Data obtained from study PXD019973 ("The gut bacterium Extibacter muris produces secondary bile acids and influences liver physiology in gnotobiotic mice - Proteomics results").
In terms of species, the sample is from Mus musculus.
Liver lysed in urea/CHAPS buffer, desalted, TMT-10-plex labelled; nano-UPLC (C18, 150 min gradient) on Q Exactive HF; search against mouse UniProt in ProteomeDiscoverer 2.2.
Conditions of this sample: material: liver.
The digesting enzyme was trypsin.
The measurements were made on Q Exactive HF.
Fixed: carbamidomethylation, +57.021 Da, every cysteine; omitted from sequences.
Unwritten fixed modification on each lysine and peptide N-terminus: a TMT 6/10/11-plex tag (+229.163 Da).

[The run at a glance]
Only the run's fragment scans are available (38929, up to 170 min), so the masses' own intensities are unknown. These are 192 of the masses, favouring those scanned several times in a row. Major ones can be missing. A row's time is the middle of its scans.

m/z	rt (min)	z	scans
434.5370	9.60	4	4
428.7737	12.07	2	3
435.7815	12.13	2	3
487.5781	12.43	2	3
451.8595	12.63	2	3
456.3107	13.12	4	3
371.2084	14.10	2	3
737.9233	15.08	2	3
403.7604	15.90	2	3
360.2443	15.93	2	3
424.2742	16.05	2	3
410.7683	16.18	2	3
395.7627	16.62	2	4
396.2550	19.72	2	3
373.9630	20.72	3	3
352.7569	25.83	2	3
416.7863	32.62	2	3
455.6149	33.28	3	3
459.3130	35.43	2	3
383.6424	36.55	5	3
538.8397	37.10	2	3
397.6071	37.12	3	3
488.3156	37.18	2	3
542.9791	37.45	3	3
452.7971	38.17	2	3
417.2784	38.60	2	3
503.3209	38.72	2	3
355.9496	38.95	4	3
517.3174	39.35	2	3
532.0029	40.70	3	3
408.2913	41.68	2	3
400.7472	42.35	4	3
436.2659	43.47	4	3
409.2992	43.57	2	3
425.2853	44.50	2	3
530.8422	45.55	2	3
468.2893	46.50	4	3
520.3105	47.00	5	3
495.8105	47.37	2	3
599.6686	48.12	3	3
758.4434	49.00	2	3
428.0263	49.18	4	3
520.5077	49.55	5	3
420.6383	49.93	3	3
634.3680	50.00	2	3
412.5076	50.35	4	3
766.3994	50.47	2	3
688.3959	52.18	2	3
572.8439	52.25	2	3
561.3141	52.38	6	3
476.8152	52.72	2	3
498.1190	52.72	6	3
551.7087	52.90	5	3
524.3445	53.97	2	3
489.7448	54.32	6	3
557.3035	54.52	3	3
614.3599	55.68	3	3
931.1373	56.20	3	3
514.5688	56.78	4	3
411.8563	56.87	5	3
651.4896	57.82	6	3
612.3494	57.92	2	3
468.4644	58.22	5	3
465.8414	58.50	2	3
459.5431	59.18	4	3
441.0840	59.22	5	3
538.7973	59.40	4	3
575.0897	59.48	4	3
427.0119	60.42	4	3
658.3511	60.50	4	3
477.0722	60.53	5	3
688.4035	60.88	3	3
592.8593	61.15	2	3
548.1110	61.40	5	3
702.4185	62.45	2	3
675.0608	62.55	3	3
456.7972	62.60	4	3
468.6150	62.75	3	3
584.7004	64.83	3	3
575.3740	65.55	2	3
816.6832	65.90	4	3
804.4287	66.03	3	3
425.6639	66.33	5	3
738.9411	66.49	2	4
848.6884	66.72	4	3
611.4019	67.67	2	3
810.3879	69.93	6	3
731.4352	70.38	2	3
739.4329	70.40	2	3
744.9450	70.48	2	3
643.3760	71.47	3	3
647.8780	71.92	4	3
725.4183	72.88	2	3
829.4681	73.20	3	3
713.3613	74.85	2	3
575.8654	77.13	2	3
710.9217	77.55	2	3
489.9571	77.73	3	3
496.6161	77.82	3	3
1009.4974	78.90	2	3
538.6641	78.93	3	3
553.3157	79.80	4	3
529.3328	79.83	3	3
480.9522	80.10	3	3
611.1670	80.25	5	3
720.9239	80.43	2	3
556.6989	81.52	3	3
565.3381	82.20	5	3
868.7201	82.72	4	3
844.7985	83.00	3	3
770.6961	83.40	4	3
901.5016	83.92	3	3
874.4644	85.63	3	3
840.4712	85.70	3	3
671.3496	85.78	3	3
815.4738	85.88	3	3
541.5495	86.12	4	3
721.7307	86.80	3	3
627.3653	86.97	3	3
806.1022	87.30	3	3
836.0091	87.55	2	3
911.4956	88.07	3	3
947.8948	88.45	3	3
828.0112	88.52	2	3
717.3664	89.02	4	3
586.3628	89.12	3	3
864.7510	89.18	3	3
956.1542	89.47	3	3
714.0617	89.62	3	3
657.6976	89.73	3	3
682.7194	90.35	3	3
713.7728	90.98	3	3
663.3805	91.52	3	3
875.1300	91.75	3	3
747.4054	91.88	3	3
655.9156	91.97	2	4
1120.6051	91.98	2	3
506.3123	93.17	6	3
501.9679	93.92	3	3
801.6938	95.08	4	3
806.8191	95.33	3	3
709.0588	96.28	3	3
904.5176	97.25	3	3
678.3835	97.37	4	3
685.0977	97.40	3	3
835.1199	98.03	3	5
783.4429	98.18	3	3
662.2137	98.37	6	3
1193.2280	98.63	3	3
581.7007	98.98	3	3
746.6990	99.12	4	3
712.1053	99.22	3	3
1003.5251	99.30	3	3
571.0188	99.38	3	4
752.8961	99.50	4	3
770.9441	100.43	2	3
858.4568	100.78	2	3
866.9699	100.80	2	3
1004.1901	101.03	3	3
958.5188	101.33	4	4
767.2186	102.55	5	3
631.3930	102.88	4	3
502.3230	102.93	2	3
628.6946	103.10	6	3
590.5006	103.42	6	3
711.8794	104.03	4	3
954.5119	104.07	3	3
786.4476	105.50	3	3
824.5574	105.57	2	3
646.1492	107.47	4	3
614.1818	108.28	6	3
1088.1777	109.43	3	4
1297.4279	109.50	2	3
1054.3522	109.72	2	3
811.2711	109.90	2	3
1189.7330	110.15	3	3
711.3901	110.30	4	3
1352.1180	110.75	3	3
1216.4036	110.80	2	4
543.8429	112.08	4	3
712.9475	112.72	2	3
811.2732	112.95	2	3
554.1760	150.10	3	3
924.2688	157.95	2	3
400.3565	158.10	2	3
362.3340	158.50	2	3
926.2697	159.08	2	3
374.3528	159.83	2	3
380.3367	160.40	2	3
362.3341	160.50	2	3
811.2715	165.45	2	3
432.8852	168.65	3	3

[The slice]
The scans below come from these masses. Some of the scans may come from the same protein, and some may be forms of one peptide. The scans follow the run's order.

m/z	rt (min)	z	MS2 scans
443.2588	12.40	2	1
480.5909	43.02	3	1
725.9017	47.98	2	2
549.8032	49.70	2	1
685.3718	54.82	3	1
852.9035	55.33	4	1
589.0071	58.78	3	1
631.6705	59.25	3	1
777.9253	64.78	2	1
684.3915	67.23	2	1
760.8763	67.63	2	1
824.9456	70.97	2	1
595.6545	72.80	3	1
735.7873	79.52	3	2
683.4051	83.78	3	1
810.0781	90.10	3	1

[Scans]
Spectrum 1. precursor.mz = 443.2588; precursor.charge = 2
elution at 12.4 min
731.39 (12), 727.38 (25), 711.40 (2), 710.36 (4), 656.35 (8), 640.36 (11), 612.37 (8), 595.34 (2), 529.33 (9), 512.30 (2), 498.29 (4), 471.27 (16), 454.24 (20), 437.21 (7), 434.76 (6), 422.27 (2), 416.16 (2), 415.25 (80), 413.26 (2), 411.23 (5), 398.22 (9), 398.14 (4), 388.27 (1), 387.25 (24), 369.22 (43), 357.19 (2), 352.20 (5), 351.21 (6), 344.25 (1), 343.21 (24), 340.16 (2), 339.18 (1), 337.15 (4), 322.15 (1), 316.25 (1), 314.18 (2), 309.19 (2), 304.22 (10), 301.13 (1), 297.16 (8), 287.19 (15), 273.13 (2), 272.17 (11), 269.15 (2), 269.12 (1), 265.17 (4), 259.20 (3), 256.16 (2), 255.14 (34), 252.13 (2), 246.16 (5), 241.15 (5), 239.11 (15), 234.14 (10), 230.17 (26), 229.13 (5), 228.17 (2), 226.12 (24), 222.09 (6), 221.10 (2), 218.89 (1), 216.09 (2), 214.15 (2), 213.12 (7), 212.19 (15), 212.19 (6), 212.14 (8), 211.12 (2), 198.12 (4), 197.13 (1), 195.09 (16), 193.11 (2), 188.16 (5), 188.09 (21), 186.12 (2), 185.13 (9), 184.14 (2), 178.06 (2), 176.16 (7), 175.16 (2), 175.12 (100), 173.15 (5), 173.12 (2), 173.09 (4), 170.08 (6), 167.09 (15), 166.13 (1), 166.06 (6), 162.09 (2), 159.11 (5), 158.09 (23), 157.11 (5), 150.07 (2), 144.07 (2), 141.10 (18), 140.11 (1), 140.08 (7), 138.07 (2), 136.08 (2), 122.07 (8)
Annotation:
* 157.11 = y1-H2O
* 158.09 = y1-NH3
* 175.12 = y1
* 226.12 = int. GAP
* 229.13 = y2-NH3
* 230.17 = whole tag
* 246.16 = y2
* 259.20 = a1
* 287.19 = b1
* 297.16 = int. GAPA
* 343.21 = y3
* 387.25 = a2
* 398.22 = b2-NH3
* 415.25 = b2
* 454.24 = y5-NH3
* 471.27 = y5
* 612.37 = a5
* 640.36 = b5
* 711.40 = b6
Possible sequences:
* GQGAPAR (0.90)

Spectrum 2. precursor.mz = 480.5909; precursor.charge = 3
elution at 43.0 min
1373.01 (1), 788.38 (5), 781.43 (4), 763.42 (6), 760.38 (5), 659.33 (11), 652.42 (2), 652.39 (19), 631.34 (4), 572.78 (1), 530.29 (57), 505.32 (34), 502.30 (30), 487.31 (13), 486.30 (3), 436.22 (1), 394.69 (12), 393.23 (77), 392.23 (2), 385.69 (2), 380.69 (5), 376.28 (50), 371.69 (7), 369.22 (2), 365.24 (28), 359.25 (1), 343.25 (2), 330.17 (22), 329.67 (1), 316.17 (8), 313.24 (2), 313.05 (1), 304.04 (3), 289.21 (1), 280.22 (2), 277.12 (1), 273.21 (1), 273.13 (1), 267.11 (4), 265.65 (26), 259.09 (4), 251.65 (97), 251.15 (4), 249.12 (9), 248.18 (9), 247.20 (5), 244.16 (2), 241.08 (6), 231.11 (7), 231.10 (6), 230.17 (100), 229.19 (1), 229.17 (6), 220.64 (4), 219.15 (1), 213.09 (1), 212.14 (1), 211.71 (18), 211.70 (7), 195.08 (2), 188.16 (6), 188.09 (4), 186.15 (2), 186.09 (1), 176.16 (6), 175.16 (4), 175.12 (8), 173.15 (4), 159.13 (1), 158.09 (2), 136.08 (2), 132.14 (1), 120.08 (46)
Annotation:
* 120.08 = imm F
* 136.08 = imm Y
* 230.17 = whole tag
* 231.10 = int. EE-CO
* 241.08 = int. EE-H2O
* 244.16 = y2-H2O++
* 249.12 = int. EF-CO
* 259.09 = int. EE
* 265.65 = b2++
* 267.11 = int. HE
* 277.12 = int. EF
* 330.17 = b3++
* 359.25 = y1-NH3
* 365.24 = a1
* 376.28 = y1
* 385.69 = b4-H2O++
* 393.23 = b1
* 394.69 = b4++
* 487.31 = y2-H2O
* 502.30 = a2
* 505.32 = y2
* 530.29 = b2
* 631.34 = a3
* 652.39 = y3
* 659.33 = b3
* 760.38 = a4
* 763.42 = y4-H2O
* 781.43 = y4
* 788.38 = b4
Possible sequences:
* YHEEFEK (0.99)

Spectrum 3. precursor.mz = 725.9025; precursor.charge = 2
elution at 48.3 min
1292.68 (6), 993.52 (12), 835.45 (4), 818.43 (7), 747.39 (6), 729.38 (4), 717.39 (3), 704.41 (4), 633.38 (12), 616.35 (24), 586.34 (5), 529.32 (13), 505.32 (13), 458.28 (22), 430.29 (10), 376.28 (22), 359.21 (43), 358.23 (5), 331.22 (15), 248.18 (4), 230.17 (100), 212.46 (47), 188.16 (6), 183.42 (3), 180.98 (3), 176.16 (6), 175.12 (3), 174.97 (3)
Annotation:
* 230.17 = whole tag
* 331.22 = a1
* 359.21 = b1
* 376.28 = y1
* 430.29 = a2
* 458.28 = b2
* 505.32 = y2
* 529.32 = b3
* 616.35 = b4
* 633.38 = y3
* 704.41 = y4
* 717.39 = prec-NH3++
* 729.38 = b5-H2O
* 747.39 = b5
* 818.43 = b6
* 835.45 = y5
* 993.52 = y7
Possible sequences:
* EVASMAQEK (0.99)

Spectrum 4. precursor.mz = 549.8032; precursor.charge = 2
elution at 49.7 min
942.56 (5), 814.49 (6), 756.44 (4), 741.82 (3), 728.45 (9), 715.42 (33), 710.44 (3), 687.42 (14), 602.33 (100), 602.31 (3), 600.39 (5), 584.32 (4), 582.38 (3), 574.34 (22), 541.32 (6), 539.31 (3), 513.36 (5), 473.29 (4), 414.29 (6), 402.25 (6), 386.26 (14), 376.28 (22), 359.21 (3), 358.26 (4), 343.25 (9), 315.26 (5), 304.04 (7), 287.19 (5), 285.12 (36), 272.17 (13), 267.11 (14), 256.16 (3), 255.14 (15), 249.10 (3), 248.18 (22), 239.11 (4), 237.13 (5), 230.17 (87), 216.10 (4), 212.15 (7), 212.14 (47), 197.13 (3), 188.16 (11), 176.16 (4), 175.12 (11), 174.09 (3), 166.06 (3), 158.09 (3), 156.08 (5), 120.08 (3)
Annotation: -
Possible sequences: not identified

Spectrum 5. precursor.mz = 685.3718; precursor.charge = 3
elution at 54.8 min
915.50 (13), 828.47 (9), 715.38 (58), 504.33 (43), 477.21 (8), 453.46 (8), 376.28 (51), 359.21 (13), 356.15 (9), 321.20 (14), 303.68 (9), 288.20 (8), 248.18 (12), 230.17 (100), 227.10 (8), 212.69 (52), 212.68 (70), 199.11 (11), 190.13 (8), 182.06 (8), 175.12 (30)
Annotation:
* 230.17 = whole tag
* 321.20 = y3++
* 356.15 = int. PEE
* 359.21 = b1
* 376.28 = y1
* 504.33 = y2
* 715.38 = b4
* 828.47 = b5
* 915.50 = b6
Possible sequences:
* ELENLSPEEAAHQK at M+1 (0.99)

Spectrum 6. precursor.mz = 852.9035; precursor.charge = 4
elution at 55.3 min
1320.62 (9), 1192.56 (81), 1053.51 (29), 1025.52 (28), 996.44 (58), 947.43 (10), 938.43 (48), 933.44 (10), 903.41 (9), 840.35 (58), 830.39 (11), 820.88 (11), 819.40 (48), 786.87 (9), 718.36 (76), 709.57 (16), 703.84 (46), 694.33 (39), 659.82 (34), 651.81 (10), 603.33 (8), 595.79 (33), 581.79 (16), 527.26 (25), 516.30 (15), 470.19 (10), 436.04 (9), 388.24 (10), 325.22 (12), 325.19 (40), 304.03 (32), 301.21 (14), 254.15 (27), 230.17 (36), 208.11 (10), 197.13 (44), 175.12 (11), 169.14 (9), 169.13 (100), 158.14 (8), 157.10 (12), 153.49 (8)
Annotation:
* 157.10 = int. VG
* 169.13 = int. PV-CO
* 175.12 = y1
* 197.13 = int. PV
* 230.17 = whole tag
* 254.15 = int. PVG
* 301.21 = b1
* 325.19 = int. PVQ
* 388.24 = b2
* 516.30 = b4
* 527.26 = b9++
* 595.79 = b10++
* 603.33 = b5
* 651.81 = y12-H2O++
* 659.82 = b11++
* 694.33 = b12-H2O++
* 718.36 = b6
* 819.40 = b7
* 830.39 = b15-NH3++
* 840.35 = y7
* 903.41 = b16++
* 996.44 = y9
* 1025.52 = a9
* 1053.51 = b9
* 1192.56 = y11
* 1320.62 = y12
Possible sequences:
* ASGASDTPHHQSPSSESPVQPVGVGVCSMMR (0.99)

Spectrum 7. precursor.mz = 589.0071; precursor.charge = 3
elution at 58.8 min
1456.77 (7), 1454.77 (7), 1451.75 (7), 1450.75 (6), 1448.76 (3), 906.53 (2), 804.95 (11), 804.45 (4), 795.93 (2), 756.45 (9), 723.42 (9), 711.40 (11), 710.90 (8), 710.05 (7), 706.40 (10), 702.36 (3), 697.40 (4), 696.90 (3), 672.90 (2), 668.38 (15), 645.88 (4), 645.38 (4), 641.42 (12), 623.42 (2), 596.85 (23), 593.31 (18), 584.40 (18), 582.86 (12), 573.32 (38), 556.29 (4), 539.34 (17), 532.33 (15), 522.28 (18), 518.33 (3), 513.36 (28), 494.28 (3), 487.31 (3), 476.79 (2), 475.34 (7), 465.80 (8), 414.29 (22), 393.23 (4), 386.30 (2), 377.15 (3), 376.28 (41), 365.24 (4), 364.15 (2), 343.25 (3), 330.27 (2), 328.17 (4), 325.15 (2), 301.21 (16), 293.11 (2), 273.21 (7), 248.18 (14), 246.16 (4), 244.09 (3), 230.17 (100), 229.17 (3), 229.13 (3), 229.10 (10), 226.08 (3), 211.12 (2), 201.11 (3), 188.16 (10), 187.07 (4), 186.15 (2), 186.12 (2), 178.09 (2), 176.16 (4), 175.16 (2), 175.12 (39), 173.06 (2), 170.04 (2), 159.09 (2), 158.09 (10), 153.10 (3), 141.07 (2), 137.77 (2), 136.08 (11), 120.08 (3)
Annotation:
* 136.08 = imm Y
* 158.09 = y1-NH3
* 175.12 = y1
* 229.13 = y2-NH3
* 230.17 = whole tag
* 246.16 = y2
* 328.17 = int. PMV
* 365.24 = a1
* 393.23 = b1
* 494.28 = a2
* 522.28 = b2
* 532.33 = b5++
* 556.29 = y5-NH3
* 573.32 = y5
* 593.31 = b3
* 596.85 = b6++
* 645.38 = b7++
* 645.88 = b7++ iso1
* 702.36 = y6
* 706.40 = b4
* 710.90 = b8++
* 711.40 = b8++ iso1
Possible sequences:
* YEALKEPMVAR (0.99)

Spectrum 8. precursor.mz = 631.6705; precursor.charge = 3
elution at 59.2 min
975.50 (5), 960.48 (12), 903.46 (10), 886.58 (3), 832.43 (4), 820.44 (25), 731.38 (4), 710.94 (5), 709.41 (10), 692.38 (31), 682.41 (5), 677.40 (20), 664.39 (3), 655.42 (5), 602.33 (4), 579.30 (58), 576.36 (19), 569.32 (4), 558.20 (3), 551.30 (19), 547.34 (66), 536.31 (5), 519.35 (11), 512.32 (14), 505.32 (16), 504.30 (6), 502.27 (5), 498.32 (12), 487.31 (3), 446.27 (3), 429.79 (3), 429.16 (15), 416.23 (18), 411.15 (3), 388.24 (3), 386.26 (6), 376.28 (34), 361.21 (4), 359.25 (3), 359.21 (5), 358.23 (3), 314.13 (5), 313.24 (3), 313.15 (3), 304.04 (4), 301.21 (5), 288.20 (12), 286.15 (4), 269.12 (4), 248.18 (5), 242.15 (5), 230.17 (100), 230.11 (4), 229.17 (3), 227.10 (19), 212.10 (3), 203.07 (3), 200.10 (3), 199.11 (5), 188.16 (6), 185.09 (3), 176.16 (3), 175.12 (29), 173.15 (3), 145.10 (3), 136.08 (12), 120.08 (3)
Annotation:
* 136.08 = imm Y
* 175.12 = y1
* 212.10 = int. GAT-H2O
* 230.11 = int. GAT
* 230.17 = whole tag
* 242.15 = int. IGA
* 286.15 = y2-NH3
* 359.21 = b1
* 388.24 = a2
* 416.23 = b2
* 502.27 = y4
* 551.30 = a3
* 579.30 = b3
* 664.39 = a4
* 692.38 = b4
* 731.38 = y6
* 820.44 = b5
* 832.43 = y7
* 903.46 = y8
* 960.48 = y9
Possible sequences:
* EGYLQIGATTQQAQR (0.99)

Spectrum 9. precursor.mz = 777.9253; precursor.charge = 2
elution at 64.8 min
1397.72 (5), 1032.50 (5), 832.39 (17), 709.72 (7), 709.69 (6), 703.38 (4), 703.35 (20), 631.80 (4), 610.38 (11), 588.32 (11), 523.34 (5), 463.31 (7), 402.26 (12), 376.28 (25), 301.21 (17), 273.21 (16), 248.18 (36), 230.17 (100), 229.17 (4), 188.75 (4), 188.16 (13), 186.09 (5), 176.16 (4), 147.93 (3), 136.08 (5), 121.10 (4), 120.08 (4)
Annotation:
* 120.08 = imm F
* 230.17 = whole tag
* 273.21 = a1
* 301.21 = b1
* 376.28 = y1
* 402.26 = b2
* 523.34 = y2
* 588.32 = b4
* 610.38 = y3
* 703.35 = b5
* 832.39 = b6
* 1032.50 = b8
Possible sequences:
* ATADDELSFK (0.99)

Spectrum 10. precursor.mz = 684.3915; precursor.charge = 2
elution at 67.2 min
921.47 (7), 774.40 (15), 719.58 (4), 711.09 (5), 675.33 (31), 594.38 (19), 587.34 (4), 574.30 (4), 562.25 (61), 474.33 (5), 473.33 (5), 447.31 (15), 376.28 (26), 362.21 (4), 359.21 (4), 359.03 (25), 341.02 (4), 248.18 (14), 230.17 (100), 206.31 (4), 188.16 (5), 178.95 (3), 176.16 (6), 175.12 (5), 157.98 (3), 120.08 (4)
Annotation:
* 120.08 = imm F
* 230.17 = whole tag
* 362.21 = a1
* 376.28 = y1
* 447.31 = y2
* 562.25 = b3
* 594.38 = y3
* 675.33 = b4
* 774.40 = b5
* 921.47 = b6
Possible sequences:
* CGDLVFAK (0.99)

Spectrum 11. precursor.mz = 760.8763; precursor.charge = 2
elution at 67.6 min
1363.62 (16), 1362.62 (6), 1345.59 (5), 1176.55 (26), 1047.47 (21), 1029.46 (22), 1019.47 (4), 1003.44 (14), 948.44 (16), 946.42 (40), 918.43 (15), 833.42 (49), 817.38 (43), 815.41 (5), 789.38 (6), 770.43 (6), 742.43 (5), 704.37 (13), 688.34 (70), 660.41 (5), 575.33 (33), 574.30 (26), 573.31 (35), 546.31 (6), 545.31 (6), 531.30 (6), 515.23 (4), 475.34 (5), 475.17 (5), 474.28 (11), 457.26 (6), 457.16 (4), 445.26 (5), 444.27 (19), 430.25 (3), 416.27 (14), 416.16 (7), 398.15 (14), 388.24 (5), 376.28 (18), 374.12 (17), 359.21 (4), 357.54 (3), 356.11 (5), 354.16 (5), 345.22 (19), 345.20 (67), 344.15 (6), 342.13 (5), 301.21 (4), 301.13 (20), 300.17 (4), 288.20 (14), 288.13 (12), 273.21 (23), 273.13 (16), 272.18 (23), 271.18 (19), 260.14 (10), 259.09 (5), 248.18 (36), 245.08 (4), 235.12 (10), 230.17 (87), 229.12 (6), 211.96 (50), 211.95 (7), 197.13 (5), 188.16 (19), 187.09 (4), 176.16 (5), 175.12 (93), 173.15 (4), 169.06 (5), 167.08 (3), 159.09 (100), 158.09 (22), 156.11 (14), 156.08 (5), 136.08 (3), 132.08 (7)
Annotation:
* 158.09 = y1-NH3
* 159.09 = imm W
* 175.12 = y1
* 229.12 = int. VE
* 230.17 = whole tag
* 245.08 = int. ED
* 259.09 = int. EE
* 260.14 = int. TW-CO
* 271.18 = y2-NH3
* 272.18 = int. WI-CO
* 288.13 = int. TW
* 288.20 = y2
* 300.17 = int. WI
* 344.15 = int. VED
* 345.20 = b1
* 356.11 = int. EDE-H2O
* 374.12 = int. EDE
* 416.27 = a2
* 444.27 = b2
* 457.26 = y3-NH3
* 474.28 = y3
* 475.17 = int. DEET
* 545.31 = a3
* 573.31 = b3
* 575.33 = y4
* 688.34 = b4
* 704.37 = y5
* 789.38 = a5
* 815.41 = y6-H2O
* 817.38 = b5
* 833.42 = y6
* 918.43 = a6
* 946.42 = b6
* 948.44 = y7
* 1019.47 = a7
* 1029.46 = b7-H2O
* 1047.47 = b7
* 1176.55 = y9
Possible sequences:
* DVEDEETWIR (0.99)

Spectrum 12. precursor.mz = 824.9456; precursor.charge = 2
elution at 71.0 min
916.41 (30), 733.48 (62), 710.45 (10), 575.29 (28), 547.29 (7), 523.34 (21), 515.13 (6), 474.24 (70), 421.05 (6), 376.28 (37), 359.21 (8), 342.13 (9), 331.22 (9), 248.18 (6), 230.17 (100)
Annotation:
* 230.17 = whole tag
* 331.22 = a1
* 342.13 = int. PED
* 359.21 = b1
* 376.28 = y1
* 474.24 = b2
* 523.34 = y2
* 547.29 = a3
* 575.29 = b3
* 733.48 = y4
* 916.41 = b6
Possible sequences:
* EDTPEDPLFK (0.99)

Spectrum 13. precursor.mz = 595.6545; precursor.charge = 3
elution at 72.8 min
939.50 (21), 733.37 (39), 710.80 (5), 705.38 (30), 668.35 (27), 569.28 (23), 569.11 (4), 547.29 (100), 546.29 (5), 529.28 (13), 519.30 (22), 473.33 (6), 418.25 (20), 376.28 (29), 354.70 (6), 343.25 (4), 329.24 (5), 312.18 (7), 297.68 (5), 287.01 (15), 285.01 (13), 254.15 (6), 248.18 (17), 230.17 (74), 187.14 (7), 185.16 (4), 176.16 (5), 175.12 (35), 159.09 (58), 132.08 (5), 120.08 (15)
Annotation:
* 159.09 = imm W
* 175.12 = y1
* 230.17 = whole tag
* 312.18 = y2
* 418.25 = b2
* 519.30 = a3
* 529.28 = b3-H2O
* 547.29 = b3
* 569.28 = y4
* 668.35 = y5
* 705.38 = a4
* 733.37 = b4
* 939.50 = y8
Possible sequences:
* TSEWIGTLVEQHR (0.85)
* TSEWIGTIVEQHR (0.15)
Leucine and isoleucine cannot be told apart here.

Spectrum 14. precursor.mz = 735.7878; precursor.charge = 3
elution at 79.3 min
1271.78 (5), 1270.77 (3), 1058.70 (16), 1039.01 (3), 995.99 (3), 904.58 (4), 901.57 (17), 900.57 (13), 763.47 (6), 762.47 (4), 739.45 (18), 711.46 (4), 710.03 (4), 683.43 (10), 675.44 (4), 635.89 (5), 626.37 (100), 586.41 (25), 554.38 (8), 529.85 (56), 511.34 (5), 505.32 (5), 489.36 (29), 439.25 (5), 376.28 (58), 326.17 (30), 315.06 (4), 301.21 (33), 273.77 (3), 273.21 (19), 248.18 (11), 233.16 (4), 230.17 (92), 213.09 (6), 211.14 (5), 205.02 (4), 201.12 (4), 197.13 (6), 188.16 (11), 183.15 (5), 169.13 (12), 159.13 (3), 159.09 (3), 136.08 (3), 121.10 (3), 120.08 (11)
Annotation:
* 169.13 = int. PV-CO
* 183.15 = int. PL-CO
* 197.13 = int. PV
* 211.14 = int. PL
* 213.09 = int. PD
* 230.17 = whole tag
* 273.21 = a1
* 301.21 = b1
* 326.17 = int. PLD
* 376.28 = y1
* 439.25 = int. PLDI
* 505.32 = y2
* 511.34 = b3
* 529.85 = y5++
* 554.38 = int. PVK
* 626.37 = b4
* 635.89 = y7++
* 683.43 = int. PVKE
* 711.46 = a5
* 739.45 = b5
* 1058.70 = y5
* 1270.77 = y7
* 1271.78 = y7 iso1
Possible sequences:
* APLDIPVPDPVKEK (0.99)

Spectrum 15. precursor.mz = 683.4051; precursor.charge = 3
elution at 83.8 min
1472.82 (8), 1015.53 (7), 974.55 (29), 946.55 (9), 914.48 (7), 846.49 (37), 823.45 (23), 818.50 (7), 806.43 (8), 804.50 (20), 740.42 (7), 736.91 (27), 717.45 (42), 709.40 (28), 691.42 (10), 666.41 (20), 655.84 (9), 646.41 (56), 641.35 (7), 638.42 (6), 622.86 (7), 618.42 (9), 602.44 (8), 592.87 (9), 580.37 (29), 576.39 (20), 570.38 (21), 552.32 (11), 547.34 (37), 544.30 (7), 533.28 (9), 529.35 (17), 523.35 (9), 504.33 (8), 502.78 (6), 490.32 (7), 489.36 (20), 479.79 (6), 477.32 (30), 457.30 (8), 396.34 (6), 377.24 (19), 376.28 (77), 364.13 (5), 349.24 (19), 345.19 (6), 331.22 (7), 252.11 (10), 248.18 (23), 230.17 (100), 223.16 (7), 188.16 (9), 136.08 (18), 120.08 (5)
Annotation:
* 230.17 = whole tag
* 331.22 = b1
* 345.19 = b4++
* 376.28 = y1
* 477.32 = y2
* 533.28 = b3
* 576.39 = y3
* 622.86 = b9++
* 691.42 = y4
* 736.91 = b11++
* 804.50 = y5
* 914.48 = b6-NH3
* 1015.53 = b7-NH3
* 1472.82 = b11
Possible sequences:
* TSDRLETVILDVTK (0.99)

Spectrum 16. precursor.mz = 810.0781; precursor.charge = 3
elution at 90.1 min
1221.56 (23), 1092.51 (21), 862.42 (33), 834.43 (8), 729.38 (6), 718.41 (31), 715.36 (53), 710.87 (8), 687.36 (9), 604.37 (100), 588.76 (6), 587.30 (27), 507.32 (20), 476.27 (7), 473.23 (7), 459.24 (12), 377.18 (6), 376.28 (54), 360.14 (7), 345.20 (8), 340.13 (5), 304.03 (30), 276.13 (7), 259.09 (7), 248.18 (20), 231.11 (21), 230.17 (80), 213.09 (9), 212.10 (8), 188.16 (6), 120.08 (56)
Annotation:
* 120.08 = imm F
* 212.10 = int. NP
* 230.17 = whole tag
* 259.09 = int. EE
* 276.13 = int. QF
* 345.20 = b1
* 360.14 = int. TEE
* 376.28 = y1
* 377.18 = int. QFT
* 459.24 = b3
* 507.32 = y2
* 587.30 = b4
* 604.37 = y3
* 687.36 = a5
* 715.36 = b5
* 718.41 = y4
* 834.43 = a6
* 862.42 = b6
* 1092.51 = b8
* 1221.56 = b9
Possible sequences:
* DGGQQFTEEFQTLNPMK (0.99)

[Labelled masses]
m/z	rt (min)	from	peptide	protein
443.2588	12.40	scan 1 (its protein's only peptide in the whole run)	GQGAPAR	Cfap298 (rests on one peptide)
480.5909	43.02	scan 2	YHEEFEK	Lasp1
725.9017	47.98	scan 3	EVASMAQEK	Bckdhb
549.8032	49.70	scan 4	not assigned	-
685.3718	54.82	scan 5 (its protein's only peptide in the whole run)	ELENLSPEEAAHQK at M+1	Hnf1a (rests on one peptide)
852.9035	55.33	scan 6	ASGASDTPHHQSPSSESPVQPVGVGVCSMMR	Agmat
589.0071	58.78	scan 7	YEALKEPMVAR	Sptan1
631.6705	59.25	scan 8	EGYLQIGATTQQAQR	Ces1c
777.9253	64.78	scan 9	ATADDELSFK	Grb2
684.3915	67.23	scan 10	CGDLVFAK	Hdgf
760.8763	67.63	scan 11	DVEDEETWIR	Sptan1
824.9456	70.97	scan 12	EDTPEDPLFK	Dhrs1
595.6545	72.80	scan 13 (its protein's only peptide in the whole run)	TSEWIGTLVEQHR	Hsd3b2 (or a close relative) (rests on one peptide)
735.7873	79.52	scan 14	APLDIPVPDPVKEK	Psme1
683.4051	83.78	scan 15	TSDRLETVILDVTK	Rdh7 (or a close relative)
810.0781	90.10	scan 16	DGGQQFTEEFQTLNPMK	Gstz1

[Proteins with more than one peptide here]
- Scans 7 and 11: 2 peptides of Spectrin alpha chain, non-erythrocytic 1 (Sptan1, P16546). These scans cover residues 766-776 and 792-801 of its 2472 residues.